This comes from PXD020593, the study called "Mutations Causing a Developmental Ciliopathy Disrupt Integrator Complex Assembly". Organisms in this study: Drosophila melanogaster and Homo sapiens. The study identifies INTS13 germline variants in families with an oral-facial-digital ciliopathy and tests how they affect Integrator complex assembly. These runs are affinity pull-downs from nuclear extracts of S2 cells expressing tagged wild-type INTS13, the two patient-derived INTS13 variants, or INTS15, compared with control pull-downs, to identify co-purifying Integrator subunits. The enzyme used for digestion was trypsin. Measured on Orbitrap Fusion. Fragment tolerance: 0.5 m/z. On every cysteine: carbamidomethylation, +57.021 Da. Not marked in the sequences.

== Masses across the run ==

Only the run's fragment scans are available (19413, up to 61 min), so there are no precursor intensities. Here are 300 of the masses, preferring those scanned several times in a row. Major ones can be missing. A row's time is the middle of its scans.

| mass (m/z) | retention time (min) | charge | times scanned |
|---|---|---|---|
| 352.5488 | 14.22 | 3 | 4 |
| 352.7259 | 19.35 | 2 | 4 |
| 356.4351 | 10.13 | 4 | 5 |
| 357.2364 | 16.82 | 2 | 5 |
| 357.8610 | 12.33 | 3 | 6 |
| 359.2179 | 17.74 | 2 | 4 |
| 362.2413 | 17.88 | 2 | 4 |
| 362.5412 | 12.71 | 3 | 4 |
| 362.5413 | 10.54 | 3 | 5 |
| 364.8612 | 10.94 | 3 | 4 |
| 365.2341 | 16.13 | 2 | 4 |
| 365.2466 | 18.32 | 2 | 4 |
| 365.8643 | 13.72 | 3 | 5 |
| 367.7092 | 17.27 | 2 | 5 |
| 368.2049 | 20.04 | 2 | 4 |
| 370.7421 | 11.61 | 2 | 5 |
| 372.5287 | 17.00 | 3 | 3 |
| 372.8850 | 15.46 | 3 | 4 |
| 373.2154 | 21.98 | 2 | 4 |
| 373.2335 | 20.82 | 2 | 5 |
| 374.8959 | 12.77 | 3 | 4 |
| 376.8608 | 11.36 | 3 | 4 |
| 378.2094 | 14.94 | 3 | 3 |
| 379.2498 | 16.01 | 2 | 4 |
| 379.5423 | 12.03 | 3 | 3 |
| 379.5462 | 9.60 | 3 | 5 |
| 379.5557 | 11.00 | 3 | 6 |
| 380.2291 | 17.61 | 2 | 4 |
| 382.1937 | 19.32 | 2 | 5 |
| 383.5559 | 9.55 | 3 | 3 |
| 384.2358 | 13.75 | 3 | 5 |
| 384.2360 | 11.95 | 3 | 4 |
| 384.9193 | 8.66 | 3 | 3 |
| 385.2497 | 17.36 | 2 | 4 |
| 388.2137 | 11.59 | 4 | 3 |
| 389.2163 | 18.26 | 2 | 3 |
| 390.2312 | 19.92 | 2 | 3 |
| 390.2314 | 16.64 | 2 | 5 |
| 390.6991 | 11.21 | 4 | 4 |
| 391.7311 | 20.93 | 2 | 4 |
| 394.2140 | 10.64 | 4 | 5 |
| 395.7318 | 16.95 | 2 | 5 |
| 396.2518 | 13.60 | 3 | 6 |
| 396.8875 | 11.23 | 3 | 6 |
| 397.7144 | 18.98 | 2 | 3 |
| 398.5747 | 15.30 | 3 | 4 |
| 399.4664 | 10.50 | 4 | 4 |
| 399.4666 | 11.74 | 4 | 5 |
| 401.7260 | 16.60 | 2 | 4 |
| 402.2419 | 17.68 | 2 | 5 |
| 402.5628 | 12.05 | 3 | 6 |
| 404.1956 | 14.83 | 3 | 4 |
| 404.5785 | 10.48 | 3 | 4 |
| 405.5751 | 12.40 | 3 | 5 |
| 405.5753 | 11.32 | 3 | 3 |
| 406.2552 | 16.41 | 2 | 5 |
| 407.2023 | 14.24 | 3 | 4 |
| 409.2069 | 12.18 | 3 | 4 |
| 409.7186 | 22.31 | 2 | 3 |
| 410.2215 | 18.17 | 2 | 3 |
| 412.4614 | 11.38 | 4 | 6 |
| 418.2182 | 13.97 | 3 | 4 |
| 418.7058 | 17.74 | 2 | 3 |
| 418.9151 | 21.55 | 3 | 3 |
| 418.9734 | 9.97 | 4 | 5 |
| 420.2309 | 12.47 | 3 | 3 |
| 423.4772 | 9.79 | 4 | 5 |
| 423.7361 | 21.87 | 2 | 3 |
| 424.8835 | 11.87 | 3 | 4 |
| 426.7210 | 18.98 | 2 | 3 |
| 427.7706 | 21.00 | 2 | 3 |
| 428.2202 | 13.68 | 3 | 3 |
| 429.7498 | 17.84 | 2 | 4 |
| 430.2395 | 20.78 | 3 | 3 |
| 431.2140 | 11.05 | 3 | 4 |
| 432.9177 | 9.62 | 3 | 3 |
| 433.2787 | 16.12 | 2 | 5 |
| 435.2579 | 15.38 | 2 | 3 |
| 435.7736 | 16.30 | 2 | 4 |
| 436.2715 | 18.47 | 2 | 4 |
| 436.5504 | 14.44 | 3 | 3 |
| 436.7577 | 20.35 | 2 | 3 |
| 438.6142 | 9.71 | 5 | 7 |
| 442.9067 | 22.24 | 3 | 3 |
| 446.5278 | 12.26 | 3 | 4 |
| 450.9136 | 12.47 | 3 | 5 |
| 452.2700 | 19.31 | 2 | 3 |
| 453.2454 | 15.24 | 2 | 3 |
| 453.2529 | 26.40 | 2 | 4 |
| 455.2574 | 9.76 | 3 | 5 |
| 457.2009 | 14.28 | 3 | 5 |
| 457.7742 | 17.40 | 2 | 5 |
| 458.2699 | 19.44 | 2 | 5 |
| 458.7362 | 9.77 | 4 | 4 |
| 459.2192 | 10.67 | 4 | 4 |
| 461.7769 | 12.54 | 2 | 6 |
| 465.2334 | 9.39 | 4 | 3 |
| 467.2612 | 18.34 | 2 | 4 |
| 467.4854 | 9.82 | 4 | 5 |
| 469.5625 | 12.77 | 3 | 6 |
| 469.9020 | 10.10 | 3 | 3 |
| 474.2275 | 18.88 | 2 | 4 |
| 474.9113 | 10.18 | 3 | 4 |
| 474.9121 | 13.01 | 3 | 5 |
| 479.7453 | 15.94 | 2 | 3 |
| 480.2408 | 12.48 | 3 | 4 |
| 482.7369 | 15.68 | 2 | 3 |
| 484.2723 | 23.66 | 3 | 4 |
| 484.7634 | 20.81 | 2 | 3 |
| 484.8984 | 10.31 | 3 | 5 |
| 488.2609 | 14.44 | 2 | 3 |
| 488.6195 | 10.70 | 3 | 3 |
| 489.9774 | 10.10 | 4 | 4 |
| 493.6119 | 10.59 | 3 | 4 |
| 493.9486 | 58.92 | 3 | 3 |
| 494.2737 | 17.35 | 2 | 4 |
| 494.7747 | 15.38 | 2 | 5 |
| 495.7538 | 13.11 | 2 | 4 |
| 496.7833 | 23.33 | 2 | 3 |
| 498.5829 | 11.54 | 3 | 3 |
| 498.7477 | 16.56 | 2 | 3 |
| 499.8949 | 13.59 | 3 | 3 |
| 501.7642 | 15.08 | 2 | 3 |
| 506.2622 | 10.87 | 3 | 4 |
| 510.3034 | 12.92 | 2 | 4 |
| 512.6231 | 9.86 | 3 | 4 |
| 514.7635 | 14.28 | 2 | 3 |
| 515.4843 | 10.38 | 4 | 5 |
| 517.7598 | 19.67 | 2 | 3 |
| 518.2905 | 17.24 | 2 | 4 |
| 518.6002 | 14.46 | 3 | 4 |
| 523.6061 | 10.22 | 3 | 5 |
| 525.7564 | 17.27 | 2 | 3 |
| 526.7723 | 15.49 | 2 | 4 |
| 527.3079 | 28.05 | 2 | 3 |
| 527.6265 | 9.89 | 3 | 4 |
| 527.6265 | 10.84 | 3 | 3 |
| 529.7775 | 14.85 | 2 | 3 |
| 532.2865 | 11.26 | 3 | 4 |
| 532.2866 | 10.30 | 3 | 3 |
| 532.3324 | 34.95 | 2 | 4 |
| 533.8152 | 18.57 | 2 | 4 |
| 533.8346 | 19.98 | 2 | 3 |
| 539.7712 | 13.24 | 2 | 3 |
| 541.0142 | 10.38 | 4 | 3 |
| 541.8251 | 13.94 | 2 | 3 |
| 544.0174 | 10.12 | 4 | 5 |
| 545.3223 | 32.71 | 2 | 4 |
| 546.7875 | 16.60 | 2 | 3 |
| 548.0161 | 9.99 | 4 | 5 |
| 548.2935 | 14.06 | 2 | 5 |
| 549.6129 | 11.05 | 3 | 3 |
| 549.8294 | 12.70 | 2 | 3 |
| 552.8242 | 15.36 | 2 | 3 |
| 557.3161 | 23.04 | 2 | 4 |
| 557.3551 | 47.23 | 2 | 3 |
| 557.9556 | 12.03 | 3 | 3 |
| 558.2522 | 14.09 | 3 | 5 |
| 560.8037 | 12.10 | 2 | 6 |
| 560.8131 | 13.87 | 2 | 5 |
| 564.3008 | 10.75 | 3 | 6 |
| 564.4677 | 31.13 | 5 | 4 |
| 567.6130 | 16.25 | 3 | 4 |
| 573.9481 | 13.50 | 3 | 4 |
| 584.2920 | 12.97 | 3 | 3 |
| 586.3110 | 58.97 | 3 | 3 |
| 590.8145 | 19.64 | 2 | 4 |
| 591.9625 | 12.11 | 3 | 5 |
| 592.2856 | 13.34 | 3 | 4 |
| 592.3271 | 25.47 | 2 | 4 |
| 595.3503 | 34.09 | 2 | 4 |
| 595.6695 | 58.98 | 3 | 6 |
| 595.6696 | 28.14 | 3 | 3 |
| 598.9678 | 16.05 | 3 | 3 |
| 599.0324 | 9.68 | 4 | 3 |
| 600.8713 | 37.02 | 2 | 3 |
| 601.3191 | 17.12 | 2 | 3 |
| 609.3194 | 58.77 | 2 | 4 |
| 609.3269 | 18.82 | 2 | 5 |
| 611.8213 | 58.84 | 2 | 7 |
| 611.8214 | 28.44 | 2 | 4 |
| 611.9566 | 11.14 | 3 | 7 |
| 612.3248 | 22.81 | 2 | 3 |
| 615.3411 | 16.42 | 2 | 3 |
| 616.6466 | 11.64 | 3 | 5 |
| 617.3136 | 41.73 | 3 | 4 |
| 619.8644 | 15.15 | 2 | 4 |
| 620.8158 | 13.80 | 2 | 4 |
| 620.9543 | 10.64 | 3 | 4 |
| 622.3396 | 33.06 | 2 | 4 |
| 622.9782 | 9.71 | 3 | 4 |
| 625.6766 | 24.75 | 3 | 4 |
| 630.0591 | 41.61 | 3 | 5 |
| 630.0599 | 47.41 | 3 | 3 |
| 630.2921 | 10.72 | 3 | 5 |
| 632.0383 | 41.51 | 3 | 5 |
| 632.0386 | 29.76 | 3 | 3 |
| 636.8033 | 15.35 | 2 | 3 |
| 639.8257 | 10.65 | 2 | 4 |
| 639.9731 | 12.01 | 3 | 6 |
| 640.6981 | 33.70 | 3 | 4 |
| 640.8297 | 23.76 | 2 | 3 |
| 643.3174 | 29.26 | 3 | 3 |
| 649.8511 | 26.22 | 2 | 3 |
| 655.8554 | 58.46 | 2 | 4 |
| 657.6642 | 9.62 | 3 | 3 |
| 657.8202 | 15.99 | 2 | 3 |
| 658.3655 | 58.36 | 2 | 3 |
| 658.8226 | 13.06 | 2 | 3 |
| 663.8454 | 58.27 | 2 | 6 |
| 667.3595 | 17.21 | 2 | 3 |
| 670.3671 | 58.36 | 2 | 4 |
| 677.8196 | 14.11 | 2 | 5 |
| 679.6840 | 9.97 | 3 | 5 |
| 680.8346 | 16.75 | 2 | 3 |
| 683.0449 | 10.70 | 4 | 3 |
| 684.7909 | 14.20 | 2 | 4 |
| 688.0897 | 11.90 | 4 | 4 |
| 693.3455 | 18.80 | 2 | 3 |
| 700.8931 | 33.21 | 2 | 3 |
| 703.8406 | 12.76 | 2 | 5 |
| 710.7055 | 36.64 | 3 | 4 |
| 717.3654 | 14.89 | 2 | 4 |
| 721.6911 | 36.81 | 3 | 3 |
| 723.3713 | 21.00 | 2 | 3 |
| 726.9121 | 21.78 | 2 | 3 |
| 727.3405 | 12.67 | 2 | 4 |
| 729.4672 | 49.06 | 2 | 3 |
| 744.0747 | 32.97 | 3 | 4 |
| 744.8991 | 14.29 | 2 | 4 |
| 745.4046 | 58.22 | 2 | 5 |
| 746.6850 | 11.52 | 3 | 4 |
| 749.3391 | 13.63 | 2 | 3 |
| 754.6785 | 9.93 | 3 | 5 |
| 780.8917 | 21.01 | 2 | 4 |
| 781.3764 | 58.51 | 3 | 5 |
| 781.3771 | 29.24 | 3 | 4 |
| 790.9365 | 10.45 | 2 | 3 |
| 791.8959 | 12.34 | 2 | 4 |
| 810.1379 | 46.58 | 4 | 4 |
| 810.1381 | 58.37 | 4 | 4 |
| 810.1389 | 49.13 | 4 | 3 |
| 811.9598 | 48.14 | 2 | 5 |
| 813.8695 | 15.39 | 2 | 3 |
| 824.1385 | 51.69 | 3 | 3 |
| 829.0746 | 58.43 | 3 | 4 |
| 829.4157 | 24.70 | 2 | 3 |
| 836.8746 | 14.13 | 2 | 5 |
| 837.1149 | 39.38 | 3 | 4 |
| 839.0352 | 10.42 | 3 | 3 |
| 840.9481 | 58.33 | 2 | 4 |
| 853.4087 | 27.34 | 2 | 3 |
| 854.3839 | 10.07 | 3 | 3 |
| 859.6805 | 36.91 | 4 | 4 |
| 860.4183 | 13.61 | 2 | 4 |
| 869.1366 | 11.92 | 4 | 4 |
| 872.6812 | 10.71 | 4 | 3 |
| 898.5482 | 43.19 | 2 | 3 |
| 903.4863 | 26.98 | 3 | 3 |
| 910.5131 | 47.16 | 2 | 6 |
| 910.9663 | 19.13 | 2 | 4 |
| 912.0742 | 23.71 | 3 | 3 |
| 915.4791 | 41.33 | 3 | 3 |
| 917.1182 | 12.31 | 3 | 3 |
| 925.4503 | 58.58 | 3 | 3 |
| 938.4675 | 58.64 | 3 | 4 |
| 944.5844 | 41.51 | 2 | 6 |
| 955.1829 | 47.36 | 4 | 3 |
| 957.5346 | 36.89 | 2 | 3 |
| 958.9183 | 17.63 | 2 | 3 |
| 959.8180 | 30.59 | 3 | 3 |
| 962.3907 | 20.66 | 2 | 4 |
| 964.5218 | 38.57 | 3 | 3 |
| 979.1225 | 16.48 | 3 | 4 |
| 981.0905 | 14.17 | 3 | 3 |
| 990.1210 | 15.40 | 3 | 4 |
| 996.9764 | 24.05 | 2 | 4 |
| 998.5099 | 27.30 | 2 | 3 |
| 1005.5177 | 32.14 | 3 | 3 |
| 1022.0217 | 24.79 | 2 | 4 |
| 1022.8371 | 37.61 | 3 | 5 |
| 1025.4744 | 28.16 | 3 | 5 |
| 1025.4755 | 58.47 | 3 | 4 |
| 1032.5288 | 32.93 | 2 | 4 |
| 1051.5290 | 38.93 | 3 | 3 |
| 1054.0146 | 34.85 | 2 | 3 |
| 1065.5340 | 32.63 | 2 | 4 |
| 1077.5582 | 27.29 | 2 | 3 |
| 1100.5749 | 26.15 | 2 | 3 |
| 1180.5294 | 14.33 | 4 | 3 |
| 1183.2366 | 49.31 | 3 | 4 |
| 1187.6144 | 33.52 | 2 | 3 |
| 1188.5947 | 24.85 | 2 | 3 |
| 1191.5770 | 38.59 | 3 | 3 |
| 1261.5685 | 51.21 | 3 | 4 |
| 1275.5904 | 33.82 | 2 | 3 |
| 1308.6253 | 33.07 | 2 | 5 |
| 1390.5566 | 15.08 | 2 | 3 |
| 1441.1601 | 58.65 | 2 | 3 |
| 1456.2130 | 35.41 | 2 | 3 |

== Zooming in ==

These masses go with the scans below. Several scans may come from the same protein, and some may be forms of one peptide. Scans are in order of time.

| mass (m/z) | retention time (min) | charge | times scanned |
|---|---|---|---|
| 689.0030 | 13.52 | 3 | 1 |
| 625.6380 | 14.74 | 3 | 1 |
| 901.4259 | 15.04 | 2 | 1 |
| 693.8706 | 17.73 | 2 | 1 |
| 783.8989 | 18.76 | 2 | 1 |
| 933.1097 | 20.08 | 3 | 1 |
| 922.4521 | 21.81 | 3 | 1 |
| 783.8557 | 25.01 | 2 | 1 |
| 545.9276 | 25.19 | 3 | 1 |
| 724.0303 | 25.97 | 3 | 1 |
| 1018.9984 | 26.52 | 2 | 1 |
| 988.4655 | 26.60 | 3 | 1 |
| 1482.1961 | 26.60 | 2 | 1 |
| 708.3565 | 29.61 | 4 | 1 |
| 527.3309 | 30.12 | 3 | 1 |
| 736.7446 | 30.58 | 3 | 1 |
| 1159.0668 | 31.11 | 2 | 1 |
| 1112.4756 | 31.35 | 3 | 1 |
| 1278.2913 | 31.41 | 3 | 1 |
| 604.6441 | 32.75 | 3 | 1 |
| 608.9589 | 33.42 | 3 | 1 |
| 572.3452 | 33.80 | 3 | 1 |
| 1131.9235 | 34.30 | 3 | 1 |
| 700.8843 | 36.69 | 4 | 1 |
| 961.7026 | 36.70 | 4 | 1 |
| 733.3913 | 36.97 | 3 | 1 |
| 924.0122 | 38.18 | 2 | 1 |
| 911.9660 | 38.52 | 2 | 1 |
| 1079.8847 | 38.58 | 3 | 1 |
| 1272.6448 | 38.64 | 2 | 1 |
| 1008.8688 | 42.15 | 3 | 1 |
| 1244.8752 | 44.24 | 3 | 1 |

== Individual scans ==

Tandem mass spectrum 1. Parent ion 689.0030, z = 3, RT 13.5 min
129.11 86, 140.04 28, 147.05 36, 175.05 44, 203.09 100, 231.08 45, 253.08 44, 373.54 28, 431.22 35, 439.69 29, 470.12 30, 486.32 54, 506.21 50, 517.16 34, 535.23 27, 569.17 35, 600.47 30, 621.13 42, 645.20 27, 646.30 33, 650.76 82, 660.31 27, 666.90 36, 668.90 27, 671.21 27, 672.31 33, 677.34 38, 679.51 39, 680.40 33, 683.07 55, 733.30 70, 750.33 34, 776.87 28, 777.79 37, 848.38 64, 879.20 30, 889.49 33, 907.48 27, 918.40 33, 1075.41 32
Interpreted peaks: y1 at 175.05, y5 at 646.30, y6 at 733.30, y7 at 848.38, y9 at 1075.41, y11^2 at 660.31, y16^3 at 650.76, b2 at 253.08, b6^2 at 373.54, b7^2 at 431.22, b11^2 at 666.90, y4 or b13^3 at 517.16, y13-NH3^2 or y13-H2O^2 at 776.87, p-H2O^3 at 683.07
Best match: DHKDHIDENLDSELTKR
P(correct): 99%

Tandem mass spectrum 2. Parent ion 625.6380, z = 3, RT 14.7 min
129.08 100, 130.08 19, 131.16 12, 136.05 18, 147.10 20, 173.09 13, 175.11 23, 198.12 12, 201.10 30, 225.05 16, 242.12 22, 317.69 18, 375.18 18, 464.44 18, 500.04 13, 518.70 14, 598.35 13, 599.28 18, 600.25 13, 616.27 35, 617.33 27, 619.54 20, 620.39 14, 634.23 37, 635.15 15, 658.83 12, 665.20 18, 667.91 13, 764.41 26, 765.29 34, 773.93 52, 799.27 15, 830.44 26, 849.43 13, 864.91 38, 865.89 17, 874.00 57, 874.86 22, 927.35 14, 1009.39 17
Interpreted peaks: y1 at 147.10, y10 at 1009.39, y18^2 at 874.00, b16^2 at 764.41, b18^2 at 864.91, b2^2 or y1-H2O at 129.08, p-H2O^3 at 619.54
Best match: KQSSSSSSSSSSIISSSNK
P(correct): 45%

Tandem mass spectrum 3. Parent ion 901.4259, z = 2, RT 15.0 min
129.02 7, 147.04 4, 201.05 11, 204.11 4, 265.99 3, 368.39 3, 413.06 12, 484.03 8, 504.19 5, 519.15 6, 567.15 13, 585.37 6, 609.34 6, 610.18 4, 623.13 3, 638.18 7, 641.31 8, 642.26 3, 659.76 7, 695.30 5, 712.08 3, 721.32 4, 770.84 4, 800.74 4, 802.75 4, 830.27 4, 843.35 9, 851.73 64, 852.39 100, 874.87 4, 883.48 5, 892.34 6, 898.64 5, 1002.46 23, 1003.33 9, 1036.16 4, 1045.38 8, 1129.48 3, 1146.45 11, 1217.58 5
Interpreted peaks: y1 at 147.04, y4 at 504.19, y5 at 641.31, y7 at 843.35, y9 at 1045.38, y10 at 1146.45, y11 at 1217.58, y11^2 at 609.34, y12^2 at 659.76, b4 at 413.06, b5 at 484.03, y1-H2O at 129.02, y10-NH3 at 1129.48, b3-H2O at 265.99, b6-H2O at 567.15, b7-H2O at 638.18, a9 at 830.27, p-H2O^2 at 892.34, y5+i at 642.26
Best match: (pyro)-QTAEATATTTMAHTQQK
P(correct): 99%

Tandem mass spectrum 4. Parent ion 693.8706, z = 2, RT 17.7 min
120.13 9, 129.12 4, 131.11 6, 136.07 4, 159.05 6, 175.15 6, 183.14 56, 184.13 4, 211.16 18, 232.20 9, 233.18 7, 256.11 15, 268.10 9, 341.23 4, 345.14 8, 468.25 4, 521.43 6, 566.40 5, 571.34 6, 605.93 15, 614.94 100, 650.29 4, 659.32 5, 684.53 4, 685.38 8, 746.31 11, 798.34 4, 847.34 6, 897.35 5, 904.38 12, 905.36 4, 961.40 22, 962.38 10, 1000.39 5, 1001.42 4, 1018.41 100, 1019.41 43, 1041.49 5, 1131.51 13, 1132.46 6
Interpreted peaks: y1 at 175.15, y2 at 232.20, y3 at 345.14, y6 at 659.32, y7 at 746.31, y8 at 847.34, y9 at 904.38, y10 at 961.40, y11 at 1018.41, y12 at 1131.51, y12^2 at 566.40, y13^2 at 614.94, y14^2 at 650.29, b2 at 159.05, b3 at 256.11, y11-H2O at 1000.39, y13-H2O^2 at 605.93, a2 at 131.11, a4 at 341.23, y9+i at 905.36, y10+i at 962.38, y11+i at 1019.41, y12+i at 1132.46
Best match: SAPIGGGTSTNVLGR
P(correct): 99%

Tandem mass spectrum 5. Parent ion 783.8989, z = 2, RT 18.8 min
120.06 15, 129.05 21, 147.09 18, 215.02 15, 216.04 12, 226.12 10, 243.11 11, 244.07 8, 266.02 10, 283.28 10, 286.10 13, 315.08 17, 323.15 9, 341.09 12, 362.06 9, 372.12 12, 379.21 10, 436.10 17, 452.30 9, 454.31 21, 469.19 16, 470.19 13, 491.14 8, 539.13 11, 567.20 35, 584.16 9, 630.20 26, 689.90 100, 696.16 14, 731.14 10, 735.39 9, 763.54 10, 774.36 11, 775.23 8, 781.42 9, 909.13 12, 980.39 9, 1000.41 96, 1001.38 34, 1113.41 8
Interpreted peaks: y1 at 147.09, y6 at 630.20, y7 at 731.14, y9^2 at 452.30, y10 at 1000.41, y11 at 1113.41, y14^2 at 689.90, b3 at 286.10, b5 at 454.31, b6 at 567.20, b8 at 735.39, y1-H2O at 129.05, y2-H2O at 243.11, b5-H2O at 436.10, a6 at 539.13, y10+i at 1001.38
Best match: MGPPALPATTPSQGNK
P(correct): 99%

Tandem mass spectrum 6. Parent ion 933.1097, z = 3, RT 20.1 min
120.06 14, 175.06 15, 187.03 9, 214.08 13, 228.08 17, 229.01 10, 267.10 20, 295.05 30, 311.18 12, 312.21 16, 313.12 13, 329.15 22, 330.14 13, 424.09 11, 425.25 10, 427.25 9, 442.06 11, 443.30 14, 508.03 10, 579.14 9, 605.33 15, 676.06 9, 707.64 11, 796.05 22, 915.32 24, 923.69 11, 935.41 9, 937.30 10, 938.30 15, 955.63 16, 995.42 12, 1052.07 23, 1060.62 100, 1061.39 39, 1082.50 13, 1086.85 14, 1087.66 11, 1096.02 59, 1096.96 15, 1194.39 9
Interpreted peaks: y1 at 175.06, y5 at 605.33, y9 at 995.42, y18^2 at 955.63, y20^2 at 1060.62, y20^3 at 707.64, y21^2 at 1096.02, b2 at 295.05, b4 at 508.03, a2 at 267.10, imm F at 120.06
Best match: FFVNVAPINNSNSSSSHTTTSSNTQR
P(correct): 90%

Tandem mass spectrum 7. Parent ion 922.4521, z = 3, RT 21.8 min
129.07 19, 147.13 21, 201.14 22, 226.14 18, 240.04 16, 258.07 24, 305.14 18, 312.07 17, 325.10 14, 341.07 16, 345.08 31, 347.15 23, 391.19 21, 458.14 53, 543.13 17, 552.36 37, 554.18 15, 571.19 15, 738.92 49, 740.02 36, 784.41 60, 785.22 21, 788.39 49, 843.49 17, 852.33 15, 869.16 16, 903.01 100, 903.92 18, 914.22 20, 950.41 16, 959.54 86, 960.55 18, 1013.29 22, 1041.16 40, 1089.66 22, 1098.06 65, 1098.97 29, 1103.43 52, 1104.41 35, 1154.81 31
Interpreted peaks: y1 at 147.13, y3 at 305.14, y9 at 869.16, y11 at 1103.43, y11^2 at 552.36, y15^2 at 738.92, y16^2 at 788.39, y18^2 at 903.01, y19^2 at 959.54, y20^2 at 1041.16, y21^2 at 1098.06, y22^2 at 1154.81, b2 at 201.14, b4 at 458.14, b5 at 571.19, b18^2 at 1013.29, y1-H2O at 129.07, y17-H2O^2 at 843.49, y19-H2O^2 at 950.41, b3-H2O at 312.07, b5-NH3 at 554.18, y17^2 or y9-NH3 at 852.33, y11+i at 1104.41
Best match: LSEQINYLTQVSTGQPHEGSGYASAK
P(correct): 99%

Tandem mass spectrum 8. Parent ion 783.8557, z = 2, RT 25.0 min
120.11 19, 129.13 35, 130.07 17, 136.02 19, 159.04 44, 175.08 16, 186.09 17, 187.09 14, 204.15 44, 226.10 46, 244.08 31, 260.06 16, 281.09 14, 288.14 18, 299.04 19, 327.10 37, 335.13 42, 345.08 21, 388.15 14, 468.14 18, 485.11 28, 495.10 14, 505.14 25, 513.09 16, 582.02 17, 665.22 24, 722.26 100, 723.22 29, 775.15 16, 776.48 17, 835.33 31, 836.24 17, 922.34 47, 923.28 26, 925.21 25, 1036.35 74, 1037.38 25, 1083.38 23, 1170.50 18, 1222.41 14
Interpreted peaks: y2 at 204.15, y3 at 335.13, y5 at 505.14, y6 at 665.22, y7 at 722.26, y8 at 835.33, y9 at 922.34, y10 at 1036.35, y11 at 1222.41, b2 at 244.08, b3 at 345.08, y1-H2O at 129.13, y2-H2O at 186.09, b2-H2O at 226.10, b3-H2O at 327.10, b4-H2O at 513.09, imm W at 159.04, y7+i at 723.22, y8+i at 836.24, y9+i at 923.28, y10+i at 1037.38
Best match: ENTWNSIGCGLMGK
P(correct): 99%

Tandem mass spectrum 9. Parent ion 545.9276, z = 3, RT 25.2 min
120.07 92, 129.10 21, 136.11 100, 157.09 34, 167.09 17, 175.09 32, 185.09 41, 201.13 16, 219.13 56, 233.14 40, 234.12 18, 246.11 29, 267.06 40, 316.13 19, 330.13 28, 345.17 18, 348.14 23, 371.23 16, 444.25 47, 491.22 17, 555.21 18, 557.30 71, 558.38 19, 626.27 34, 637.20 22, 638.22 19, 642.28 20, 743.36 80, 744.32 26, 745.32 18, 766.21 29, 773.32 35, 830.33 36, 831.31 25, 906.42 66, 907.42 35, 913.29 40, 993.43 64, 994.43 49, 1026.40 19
Interpreted peaks: y3 at 371.23, y8 at 913.29, y9 at 1026.40, y1-H2O at 129.10, a2 or y7^3 at 267.06, imm Y at 136.11
Best match: YMSDIIDDALQHSK
P(correct): 90%

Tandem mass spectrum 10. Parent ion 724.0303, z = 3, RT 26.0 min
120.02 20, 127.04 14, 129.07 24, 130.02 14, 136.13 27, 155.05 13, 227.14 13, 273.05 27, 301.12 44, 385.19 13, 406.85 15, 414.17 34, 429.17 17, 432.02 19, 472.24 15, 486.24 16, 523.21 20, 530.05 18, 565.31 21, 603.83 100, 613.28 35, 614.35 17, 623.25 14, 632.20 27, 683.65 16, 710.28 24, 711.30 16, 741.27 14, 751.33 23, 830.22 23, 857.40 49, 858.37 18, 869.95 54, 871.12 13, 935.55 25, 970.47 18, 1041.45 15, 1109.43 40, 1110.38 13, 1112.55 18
Interpreted peaks: y3 at 385.19, y4 at 486.24, y5 at 623.25, y6 at 710.28, y7 at 857.40, y7^2 at 429.17, y8 at 970.47, y9 at 1041.45, y10 at 1112.55, y16^2 at 869.95, y17^2 at 935.55, b2 at 301.12, b3 at 432.02, b7 at 830.22, b8^2 at 472.24, b9^2 at 530.05, b10^2 at 565.31, b3-H2O at 414.17, a2 at 273.05, imm F at 120.02, imm Y at 136.13, y7+i at 858.37
Best match: HYMPATEIDAAIFSHTPIR
P(correct): 99%

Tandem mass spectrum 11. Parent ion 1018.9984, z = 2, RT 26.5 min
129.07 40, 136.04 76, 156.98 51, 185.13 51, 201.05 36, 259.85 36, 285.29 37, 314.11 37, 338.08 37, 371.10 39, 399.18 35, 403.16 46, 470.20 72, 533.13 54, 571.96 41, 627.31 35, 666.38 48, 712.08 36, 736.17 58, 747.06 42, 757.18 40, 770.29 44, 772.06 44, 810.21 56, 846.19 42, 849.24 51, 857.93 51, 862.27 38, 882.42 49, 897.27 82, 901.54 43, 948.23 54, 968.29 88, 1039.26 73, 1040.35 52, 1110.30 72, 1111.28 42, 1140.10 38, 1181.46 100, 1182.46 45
Interpreted peaks: y10 at 810.21, y11 at 897.27, y12 at 968.29, y13 at 1039.26, y14 at 1110.30, y15 at 1181.46, b7 at 757.18, y1-H2O at 129.07, b3-H2O at 338.08, a4 at 399.18, y13+i at 1040.35, y14+i at 1111.28, y15+i at 1182.46
Best match: ELLAMQAVAAAASGSGSSGSSGK
P(correct): 90%

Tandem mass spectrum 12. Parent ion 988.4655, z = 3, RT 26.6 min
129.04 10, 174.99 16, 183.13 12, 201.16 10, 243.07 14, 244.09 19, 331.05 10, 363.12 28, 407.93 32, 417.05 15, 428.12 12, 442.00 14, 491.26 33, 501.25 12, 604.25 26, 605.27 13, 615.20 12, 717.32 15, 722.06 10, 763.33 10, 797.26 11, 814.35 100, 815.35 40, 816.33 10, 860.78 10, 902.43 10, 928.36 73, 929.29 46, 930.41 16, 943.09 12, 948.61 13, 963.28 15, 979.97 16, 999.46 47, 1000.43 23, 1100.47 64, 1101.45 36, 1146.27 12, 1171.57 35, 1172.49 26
Interpreted peaks: y3 at 363.12, y4 at 491.26, y5 at 604.25, y6 at 717.32, y7 at 814.35, y7^2 at 407.93, y8 at 928.36, y9 at 999.46, y10 at 1100.47, y11 at 1171.57, b4 at 417.05, b9 at 963.28, y7-NH3 at 797.26, y19-H2O^2 at 948.61, b6-H2O at 615.20, b11-NH3 at 1146.27, y1 or b2 at 174.99, y5+i at 605.27, y7+i at 815.35, y8+i at 929.29, y9+i at 1000.43, y10+i at 1101.45, y11+i at 1172.49
Best match: SSNQDTSDQSLEGSGEGLATANPLLQSTR
P(correct): 90%

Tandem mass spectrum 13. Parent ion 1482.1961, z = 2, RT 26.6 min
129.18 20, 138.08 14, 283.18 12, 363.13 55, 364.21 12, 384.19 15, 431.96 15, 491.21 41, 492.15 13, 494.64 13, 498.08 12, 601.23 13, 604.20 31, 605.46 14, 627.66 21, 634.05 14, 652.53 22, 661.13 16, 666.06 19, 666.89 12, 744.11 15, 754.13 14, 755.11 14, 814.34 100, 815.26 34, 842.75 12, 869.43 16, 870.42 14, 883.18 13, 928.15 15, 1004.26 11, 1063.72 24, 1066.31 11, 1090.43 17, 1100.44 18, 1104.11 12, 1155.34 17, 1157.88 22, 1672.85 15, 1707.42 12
Same neutral mass as scan 12, at another charge and at about the same time. The peaks in common include scan 12's y3, y4, y5, y7 and y10.
Interpreted peaks: y3 at 363.13, y4 at 491.21, y5 at 604.20, y7 at 814.34, y10 at 1100.44, y3+i at 364.21, y4+i at 492.15, y7+i at 815.26
Best match: SSNQDTSDQSLEGSGEGLATANPLLQSTR
P(correct): 60%

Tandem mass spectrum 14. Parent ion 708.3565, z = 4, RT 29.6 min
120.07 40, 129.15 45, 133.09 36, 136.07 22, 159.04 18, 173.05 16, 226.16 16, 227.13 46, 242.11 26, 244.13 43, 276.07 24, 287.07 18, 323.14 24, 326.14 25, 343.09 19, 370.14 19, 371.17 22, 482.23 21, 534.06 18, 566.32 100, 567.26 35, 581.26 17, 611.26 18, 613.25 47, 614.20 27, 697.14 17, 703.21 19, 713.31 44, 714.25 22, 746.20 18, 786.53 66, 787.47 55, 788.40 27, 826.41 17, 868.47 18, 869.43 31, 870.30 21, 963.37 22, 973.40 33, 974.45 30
Interpreted peaks: no assignments
Best match: none found

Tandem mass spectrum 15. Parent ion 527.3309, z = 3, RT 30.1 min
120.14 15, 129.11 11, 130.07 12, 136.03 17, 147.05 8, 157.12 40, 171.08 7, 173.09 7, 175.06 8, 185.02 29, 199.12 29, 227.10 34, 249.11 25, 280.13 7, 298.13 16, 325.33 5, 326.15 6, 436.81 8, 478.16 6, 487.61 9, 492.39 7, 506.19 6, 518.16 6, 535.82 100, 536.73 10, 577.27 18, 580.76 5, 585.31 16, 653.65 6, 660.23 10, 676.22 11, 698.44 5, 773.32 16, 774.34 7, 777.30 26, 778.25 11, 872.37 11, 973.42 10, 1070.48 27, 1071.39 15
Interpreted peaks: y1 at 175.06, y5 at 660.23, y6 at 773.32, y7 at 872.37, y7^2 at 436.81, y8 at 973.42, y8^2 at 487.61, y8^3 at 325.33, y9 at 1070.48, y9^2 at 535.82, y10^2 at 585.31, y12^2 at 698.44, b2 at 185.02, b3 at 298.13, y8-H2O^2 at 478.16, b3-H2O at 280.13, a2 or y1-H2O at 157.12, y6+i at 774.34, y9+i at 1071.39
Best match: AIILVPTVLEDLKR
P(correct): 99%

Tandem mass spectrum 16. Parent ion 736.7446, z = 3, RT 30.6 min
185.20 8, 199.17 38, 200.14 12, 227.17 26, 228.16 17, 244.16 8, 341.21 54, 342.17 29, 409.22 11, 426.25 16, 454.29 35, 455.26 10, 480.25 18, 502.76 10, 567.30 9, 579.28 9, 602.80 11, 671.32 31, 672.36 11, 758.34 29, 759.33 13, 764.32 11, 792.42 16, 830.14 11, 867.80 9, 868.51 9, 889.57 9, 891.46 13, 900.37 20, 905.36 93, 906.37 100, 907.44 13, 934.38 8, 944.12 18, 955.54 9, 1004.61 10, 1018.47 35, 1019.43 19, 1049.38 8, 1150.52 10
Interpreted peaks: no assignments
Best match: unknown

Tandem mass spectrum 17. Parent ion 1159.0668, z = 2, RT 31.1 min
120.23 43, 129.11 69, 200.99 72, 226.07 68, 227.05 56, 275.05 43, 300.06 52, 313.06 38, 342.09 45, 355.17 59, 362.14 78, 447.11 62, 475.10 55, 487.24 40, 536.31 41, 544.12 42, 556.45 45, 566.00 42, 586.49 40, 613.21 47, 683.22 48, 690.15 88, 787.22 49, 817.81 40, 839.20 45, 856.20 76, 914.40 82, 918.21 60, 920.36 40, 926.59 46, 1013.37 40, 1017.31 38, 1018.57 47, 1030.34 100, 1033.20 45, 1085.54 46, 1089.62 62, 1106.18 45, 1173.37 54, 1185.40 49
Interpreted peaks: y4 at 447.11, y6 at 690.15, y8 at 918.21, y9 at 1017.31, y11 at 1173.37, y20^2 at 1085.54, b3 at 362.14, b4 at 475.10, b8-H2O at 914.40
Best match: FVDLLQESPDGVVDLNEASNR
P(correct): 90%

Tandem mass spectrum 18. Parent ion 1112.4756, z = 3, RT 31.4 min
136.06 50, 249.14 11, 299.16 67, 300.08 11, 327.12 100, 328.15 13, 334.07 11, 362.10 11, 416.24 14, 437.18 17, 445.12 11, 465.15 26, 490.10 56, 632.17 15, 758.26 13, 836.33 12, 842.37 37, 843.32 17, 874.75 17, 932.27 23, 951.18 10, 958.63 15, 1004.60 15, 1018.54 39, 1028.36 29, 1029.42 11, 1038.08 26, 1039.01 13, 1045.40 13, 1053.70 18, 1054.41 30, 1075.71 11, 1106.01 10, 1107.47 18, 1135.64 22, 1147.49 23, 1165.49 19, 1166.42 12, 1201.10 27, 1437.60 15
Interpreted peaks: y3 at 416.24, y5 at 632.17, y7 at 842.37, y9 at 1028.36, y10 at 1165.49, y15^2 at 932.27, y17^2 at 1018.54, y18^2 at 1054.41, y19^2 at 1135.64, b2 at 327.12, b3 at 490.10, b16^2 at 1004.60, y10-H2O at 1147.49, a2 at 299.16, y14^2 or b14^2 at 874.75, y18-NH3^2 or y18-H2O^2 at 1045.40, imm Y at 136.06, y7+i at 843.32, y9+i at 1029.42, y10+i at 1166.42
Best match: YYYLGMDCYAGDDCLFYHGEPLSEQLR
P(correct): 90%

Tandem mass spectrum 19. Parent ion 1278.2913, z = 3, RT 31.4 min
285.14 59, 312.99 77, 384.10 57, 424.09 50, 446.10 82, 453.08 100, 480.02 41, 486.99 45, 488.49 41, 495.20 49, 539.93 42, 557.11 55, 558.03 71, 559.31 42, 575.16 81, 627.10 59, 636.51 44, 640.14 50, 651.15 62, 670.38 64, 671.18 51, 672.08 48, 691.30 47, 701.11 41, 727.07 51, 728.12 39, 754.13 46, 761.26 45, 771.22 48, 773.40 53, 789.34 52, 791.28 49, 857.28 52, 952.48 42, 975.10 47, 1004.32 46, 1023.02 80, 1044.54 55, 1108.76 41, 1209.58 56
Interpreted peaks: y4 at 446.10, b7 at 575.16, b9 at 789.34, b20^2 at 857.28, y22^2 or b26^2 at 1209.58
Best match: SNAGSSALTPSGAVGSASNPITIDDFDAPLNLSMKPSDK
P(correct): 60%

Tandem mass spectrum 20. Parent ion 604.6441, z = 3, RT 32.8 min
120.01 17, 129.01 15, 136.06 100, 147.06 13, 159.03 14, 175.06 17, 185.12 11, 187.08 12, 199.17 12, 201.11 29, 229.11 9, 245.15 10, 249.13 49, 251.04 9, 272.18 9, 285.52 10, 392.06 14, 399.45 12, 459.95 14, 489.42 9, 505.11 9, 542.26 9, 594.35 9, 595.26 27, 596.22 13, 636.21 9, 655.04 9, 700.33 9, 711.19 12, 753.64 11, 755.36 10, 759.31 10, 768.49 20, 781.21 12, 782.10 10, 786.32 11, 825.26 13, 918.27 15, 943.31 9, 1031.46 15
Interpreted peaks: y1 at 147.06, y5 at 595.26, y7 at 918.27, y7^2 at 459.95, y11^2 at 711.19, y12^2 at 768.49, b3 at 392.06, b4 at 505.11, y1-H2O at 129.01, a2 at 249.13, y6 or b6 at 781.21, y8 or b8 at 1031.46, imm Y at 136.06, imm W at 159.03, y5+i at 596.22
Best match: YLDLYLIHWPMGYK
P(correct): 99%

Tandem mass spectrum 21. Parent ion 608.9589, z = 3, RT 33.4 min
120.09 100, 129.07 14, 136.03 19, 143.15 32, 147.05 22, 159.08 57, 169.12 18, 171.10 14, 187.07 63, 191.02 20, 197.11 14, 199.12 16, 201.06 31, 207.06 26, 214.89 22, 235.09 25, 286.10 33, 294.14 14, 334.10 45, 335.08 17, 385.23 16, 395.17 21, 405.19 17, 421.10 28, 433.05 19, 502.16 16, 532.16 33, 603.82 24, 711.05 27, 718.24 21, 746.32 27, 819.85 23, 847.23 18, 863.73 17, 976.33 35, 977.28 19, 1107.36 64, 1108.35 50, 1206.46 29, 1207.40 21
Interpreted peaks: y1 at 147.05, y2 at 294.14, y3 at 395.17, y4 at 532.16, y6 at 847.23, y7 at 976.33, y9 at 1206.46, y9^2 at 603.82, y11^2 at 711.05, y12^2 at 746.32, y13^2 at 819.85, y14^2 at 863.73, b2 at 187.07, b3 at 334.10, b4 at 405.19, y1-H2O at 129.07, b5-H2O at 502.16, y5 or b7 at 718.24, y8 or b10 at 1107.36, imm F at 120.09, imm W at 159.08, y7+i at 977.28, y9+i at 1207.40
Best match: VSFADVVMEEWHTFK
P(correct): 99%

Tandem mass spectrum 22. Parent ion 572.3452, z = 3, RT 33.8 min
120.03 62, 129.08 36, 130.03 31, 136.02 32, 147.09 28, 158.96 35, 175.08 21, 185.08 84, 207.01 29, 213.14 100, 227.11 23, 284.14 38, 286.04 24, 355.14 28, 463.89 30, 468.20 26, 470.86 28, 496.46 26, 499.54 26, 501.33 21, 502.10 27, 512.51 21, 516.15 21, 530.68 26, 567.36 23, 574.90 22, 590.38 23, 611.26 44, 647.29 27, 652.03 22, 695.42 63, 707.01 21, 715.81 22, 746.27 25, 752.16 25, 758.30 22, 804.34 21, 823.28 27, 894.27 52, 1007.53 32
Interpreted peaks: y1 at 175.08, y5 at 611.26, y7 at 823.28, y9 at 1007.53, y12^2 at 647.29, y13^2 at 695.42, y13^3 at 463.89, y14^2 at 752.16, b2 at 213.14, a2 at 185.08
Best match: VLLPDAVLAIVHVEAR
P(correct): 99%

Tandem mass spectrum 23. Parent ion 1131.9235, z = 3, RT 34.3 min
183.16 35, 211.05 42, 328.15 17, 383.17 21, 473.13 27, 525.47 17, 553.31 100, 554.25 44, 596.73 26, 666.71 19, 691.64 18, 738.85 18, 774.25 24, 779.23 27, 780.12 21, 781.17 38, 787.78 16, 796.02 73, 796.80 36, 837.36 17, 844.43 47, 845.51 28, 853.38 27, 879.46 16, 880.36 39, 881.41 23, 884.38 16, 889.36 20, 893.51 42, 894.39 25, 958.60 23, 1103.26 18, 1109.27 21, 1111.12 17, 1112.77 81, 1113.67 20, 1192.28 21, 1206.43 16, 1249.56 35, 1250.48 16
Interpreted peaks: y4 at 473.13, y7 at 774.25, y11^2 at 596.73, y12 at 1249.56, y15^2 at 796.02, y17^2 at 889.36, b3 at 383.17, b5 at 553.31, b7 at 779.23, b8 at 880.36, b11 at 1206.43, b15^2 at 781.17, b17^2 at 853.38, b18-H2O^2 at 893.51, b5+i at 554.25, b8+i at 881.41, y12+i at 1250.48
Best match: RILGLPETPDNSGPLGSVPIMGPSSFSVDNIAR
P(correct): 90%

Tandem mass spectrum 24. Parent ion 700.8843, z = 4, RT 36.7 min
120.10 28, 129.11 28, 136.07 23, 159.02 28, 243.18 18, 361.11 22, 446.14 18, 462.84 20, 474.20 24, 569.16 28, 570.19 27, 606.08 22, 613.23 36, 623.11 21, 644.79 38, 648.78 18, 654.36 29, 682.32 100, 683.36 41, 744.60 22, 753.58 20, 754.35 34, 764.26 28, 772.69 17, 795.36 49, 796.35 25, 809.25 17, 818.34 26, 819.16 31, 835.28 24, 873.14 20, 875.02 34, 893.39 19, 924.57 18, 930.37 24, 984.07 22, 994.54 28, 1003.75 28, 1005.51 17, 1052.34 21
Interpreted peaks: y5 at 606.08, y7 at 764.26, y8 at 835.28, y14^2 at 754.35, y16^2 at 875.02, y18^2 at 1003.75, b5 at 569.16, b6 at 682.32, b7 at 795.36, b8 at 924.57, b8^2 at 462.84, b9 at 1052.34, b16^3 at 623.11, y12-H2O^2 at 644.79, y15-H2O^2 at 809.25, y18-H2O^2 at 994.54, y15^2 or y8-NH3 at 818.34, b6+i at 683.36, b7+i at 796.35
Best match: RVELALIEQLESLEDKVASASMQLK
P(correct): 99%

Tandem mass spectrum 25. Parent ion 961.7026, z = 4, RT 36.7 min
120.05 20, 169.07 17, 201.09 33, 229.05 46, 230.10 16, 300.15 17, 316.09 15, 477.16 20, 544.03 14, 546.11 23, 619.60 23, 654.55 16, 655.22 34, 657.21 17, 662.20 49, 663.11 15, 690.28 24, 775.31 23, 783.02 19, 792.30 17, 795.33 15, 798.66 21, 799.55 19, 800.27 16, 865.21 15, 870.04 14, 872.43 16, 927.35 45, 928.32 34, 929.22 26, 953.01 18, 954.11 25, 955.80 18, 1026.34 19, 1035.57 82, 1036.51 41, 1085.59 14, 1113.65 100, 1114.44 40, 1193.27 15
Interpreted peaks: y5 at 477.16, y7 at 662.20, b2 at 169.07, b13^2 at 655.22, b14^2 at 690.28, b16^2 at 795.33, y2-NH3 at 229.05, y3-NH3 at 316.09, y8 or b8 at 775.31, imm F at 120.05, y7+i at 663.11
Best match: APPAATHESSTEEAPLPSVFDLPSFMNNMLGQGSSAR
P(correct): 90%

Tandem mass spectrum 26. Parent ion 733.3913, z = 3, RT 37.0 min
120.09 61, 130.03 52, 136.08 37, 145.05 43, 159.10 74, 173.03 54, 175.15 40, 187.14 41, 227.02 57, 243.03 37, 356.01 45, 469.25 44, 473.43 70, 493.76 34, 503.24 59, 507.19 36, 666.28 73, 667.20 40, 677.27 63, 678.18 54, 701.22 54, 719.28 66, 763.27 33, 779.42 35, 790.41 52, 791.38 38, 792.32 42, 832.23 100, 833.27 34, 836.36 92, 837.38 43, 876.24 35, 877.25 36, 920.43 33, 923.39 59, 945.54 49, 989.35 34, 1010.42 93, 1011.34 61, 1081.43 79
Interpreted peaks: y5 at 503.24, y6 at 666.28, y8 at 836.36, y9 at 923.39, y10 at 1010.42, y11 at 1081.43, b2 at 173.03, b14-H2O^2 at 701.22, a2 at 145.05, y7 or y15^2 at 779.42, imm Y at 136.08, y6+i at 667.20, y8+i at 837.38, y10+i at 1011.34
Best match: ATPEELSYLLASSGLYTAALK
P(correct): 90%

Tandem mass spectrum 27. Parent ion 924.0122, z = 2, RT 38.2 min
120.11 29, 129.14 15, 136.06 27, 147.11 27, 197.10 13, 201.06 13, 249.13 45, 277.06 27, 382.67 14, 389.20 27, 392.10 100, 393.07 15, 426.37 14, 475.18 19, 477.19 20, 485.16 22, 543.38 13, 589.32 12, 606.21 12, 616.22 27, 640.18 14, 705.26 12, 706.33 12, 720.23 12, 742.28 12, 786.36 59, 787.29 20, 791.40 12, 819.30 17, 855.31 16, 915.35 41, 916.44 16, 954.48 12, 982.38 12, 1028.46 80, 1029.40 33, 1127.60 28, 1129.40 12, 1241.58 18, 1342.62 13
Interpreted peaks: y1 at 147.11, y3 at 389.20, y5 at 616.22, y7 at 786.36, y9 at 1028.46, y10 at 1127.60, y11 at 1241.58, y12 at 1342.62, b2 at 277.06, b3 at 392.10, b5 at 606.21, b6 at 720.23, b7 at 819.30, y4-NH3 at 485.16, a2 at 249.13, a4 at 477.19, a7 at 791.40, imm Y at 136.06, b3+i at 393.07, y7+i at 787.29, y9+i at 1029.40
Best match: IYDITNVLEGINILEK
P(correct): 99%

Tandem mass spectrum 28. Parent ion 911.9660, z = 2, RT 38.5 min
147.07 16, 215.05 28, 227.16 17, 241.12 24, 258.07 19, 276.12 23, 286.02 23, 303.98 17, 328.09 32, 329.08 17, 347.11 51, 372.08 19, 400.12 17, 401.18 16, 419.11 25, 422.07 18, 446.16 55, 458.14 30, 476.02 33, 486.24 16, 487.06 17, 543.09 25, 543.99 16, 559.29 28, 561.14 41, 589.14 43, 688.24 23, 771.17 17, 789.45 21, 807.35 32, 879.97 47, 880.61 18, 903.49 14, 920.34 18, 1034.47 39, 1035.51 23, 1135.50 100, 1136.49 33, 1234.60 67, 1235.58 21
Interpreted peaks: no assignments
Best match: unknown

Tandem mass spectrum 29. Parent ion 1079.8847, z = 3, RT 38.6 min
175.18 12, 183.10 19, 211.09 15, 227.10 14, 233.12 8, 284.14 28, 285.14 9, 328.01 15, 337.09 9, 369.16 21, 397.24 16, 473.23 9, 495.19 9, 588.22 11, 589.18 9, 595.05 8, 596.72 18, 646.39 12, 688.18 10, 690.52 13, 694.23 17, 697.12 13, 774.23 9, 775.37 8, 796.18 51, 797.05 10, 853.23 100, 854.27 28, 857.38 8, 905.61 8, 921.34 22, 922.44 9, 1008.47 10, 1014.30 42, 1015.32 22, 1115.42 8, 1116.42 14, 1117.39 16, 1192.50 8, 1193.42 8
Relative to scan 23, this peptide measures about 156.12 Da lighter. The peaks in common include scan 23's y4, y7, y11^2 and y15^2. Shifted by that mass: scan 23's b3 to 227.10 (b2 here), b5 to 397.24 (b4 here).
Interpreted peaks: y1 at 175.18, y4 at 473.23, y5 at 588.22, y7 at 774.23, y8 at 921.34, y9 at 1008.47, y11 at 1192.50, y11^2 at 596.72, y15^2 at 796.18, b2 at 227.10, b3 at 284.14, b4 at 397.24, b13^2 at 646.39, b23^2 at 1115.42, b21-H2O^2 or y20-NH3^2 at 1014.30, y8+i at 922.44
Best match: ILGLPETPDNSGPLGSVPIMGPSSFSVDNIAR
P(correct): 90%

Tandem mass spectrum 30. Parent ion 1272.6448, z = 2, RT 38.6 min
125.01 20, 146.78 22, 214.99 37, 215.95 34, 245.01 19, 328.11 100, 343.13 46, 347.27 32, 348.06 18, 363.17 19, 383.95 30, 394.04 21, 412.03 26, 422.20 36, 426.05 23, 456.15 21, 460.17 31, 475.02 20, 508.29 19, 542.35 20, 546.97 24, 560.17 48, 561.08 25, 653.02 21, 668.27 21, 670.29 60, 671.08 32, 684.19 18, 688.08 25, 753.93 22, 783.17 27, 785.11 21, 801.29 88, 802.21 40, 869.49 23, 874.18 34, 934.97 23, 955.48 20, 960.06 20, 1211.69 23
Interpreted peaks: no assignments
Best match: unidentified

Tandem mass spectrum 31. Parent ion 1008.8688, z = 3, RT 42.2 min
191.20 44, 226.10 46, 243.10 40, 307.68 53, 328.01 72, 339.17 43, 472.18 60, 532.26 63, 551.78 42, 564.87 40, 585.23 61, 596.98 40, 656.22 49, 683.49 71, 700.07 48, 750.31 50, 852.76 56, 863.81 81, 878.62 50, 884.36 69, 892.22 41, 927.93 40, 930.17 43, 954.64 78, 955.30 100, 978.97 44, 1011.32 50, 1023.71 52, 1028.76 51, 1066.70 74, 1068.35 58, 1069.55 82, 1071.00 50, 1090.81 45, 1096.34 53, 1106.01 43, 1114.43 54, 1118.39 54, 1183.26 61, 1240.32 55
Interpreted peaks: y5 at 585.23, y6 at 656.22, y8 at 884.36, y9 at 955.30, y10 at 1068.35, y18^2 at 954.64, y19^2 at 1011.32, y21^2 at 1118.39, y22^2 at 1183.26, y23^2 at 1240.32, b18^2 at 978.97, b20^2 at 1071.00
Best match: AFAQQNESQLGTLVVEQILAEVASHITK
P(correct): 90%

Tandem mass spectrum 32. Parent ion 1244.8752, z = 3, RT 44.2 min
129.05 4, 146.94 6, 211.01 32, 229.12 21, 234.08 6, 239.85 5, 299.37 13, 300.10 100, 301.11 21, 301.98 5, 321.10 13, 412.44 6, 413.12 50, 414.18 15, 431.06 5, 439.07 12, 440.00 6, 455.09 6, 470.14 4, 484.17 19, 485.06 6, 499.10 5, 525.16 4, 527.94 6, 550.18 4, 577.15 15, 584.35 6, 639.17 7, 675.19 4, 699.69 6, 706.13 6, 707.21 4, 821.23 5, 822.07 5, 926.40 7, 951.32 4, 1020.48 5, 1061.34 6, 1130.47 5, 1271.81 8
Interpreted peaks: y1 at 146.94, y2 at 234.08, y3 at 321.10, y5 at 577.15, y6 at 706.13, y7 at 821.23, b2 at 229.12, b3 at 300.10, b4 at 413.12, b5 at 484.17, y1-H2O at 129.05, y4-H2O at 431.06, y9-H2O at 1061.34, b2-H2O at 211.01, b4+i at 414.18, b5+i at 485.06
Best match: (ac)-SVALADEPLIDLEEDLEDGEIDDDEEDEQQSSK
P(correct): 90%

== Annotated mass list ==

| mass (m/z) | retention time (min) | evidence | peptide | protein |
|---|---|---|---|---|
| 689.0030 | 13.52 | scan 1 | DHKDHIDENLDSELTKR | IP09819p (Q4QQ70) |
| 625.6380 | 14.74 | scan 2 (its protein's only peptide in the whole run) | KQSSSSSSSSSSIISSSNK (only a guess) | Uncharacterized protein (Q9W4J3), if the peptide is right (rests on one peptide) |
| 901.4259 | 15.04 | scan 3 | (pyro)-QTAEATATTTMAHTQQK | Psc |
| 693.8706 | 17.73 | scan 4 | SAPIGGGTSTNVLGR | su(sable) |
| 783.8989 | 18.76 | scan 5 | MGPPALPATTPSQGNK | Psc |
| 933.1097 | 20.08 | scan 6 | FFVNVAPINNSNSSSSHTTTSSNTQR | E2f1 |
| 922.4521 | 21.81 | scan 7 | LSEQINYLTQVSTGQPHEGSGYASAK | MED11 |
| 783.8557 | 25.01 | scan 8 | ENTWNSIGCGLMGK | su(sable) |
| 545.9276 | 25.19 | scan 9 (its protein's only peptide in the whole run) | YMSDIIDDALQHSK | Taf10b (rests on one peptide) |
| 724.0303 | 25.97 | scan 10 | HYMPATEIDAAIFSHTPIR | su(sable) |
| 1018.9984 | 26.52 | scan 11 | ELLAMQAVAAAASGSGSSGSSGK | tou |
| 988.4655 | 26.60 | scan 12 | SSNQDTSDQSLEGSGEGLATANPLLQSTR | su(sable) |
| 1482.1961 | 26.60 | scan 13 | SSNQDTSDQSLEGSGEGLATANPLLQSTR (uncertain) | su(sable), if the peptide is right |
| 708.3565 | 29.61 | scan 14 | unknown | - |
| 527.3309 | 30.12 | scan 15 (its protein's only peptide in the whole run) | AIILVPTVLEDLKR | RE23651p (Q8MZ12) (rests on one peptide) |
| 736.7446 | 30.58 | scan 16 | unknown | - |
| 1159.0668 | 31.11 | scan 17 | FVDLLQESPDGVVDLNEASNR | E2f1 |
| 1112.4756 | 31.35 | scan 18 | YYYLGMDCYAGDDCLFYHGEPLSEQLR | su(sable) |
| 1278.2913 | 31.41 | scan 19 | SNAGSSALTPSGAVGSASNPITIDDFDAPLNLSMKPSDK (uncertain) | tou, if the peptide is right |
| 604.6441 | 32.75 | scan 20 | YLDLYLIHWPMGYK | Ar1 (or a close relative) |
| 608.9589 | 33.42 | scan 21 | VSFADVVMEEWHTFK | CtsL1 |
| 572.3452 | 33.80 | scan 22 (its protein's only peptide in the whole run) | VLLPDAVLAIVHVEAR | syd (rests on one peptide) |
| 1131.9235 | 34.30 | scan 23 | RILGLPETPDNSGPLGSVPIMGPSSFSVDNIAR | su(sable) |
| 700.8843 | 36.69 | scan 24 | RVELALIEQLESLEDKVASASMQLK | tou |
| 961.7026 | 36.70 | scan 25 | APPAATHESSTEEAPLPSVFDLPSFMNNMLGQGSSAR | su(sable) |
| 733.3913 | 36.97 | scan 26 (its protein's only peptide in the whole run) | ATPEELSYLLASSGLYTAALK | Nup160 (rests on one peptide) |
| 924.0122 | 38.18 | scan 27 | IYDITNVLEGINILEK | E2f1 |
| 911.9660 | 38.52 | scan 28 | unknown | - |
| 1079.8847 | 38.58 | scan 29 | ILGLPETPDNSGPLGSVPIMGPSSFSVDNIAR | su(sable) |
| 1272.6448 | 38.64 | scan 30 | unknown | - |
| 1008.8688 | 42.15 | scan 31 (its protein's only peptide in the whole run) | AFAQQNESQLGTLVVEQILAEVASHITK | Cog2 (rests on one peptide) |
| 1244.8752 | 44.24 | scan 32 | (ac)-SVALADEPLIDLEEDLEDGEIDDDEEDEQQSSK | su(sable) |

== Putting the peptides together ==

- Scans 3 and 5: 2 peptides of Polycomb group protein Psc (Psc, P35820). These scans cover residues 18-34 and 921-936 of its 1601 residues.
- Scans 4, 8, 10, 12, 18, 23, 25, 29 and 32: 9 peptides of Protein suppressor of sable (su(sable), P22293). These scans cover residues 2-34, 120-148, 361-387, 431-444, 676-712, 739-753, 885-903 and 938-970 of its 1325 residues. Scan 13 may belong here too.
- Scans 6, 17 and 27: 3 peptides of Transcription factor E2f1 (E2f1, Q27368). These scans cover residues 4-29, 266-286 and 294-309 of its 805 residues.
- Scans 11 and 24: 2 peptides of Toutatis, isoform E (tou, A8DYA3). These scans cover residues 320-342 and 2262-2286 of its 3131 residues. Scan 19 may belong here too.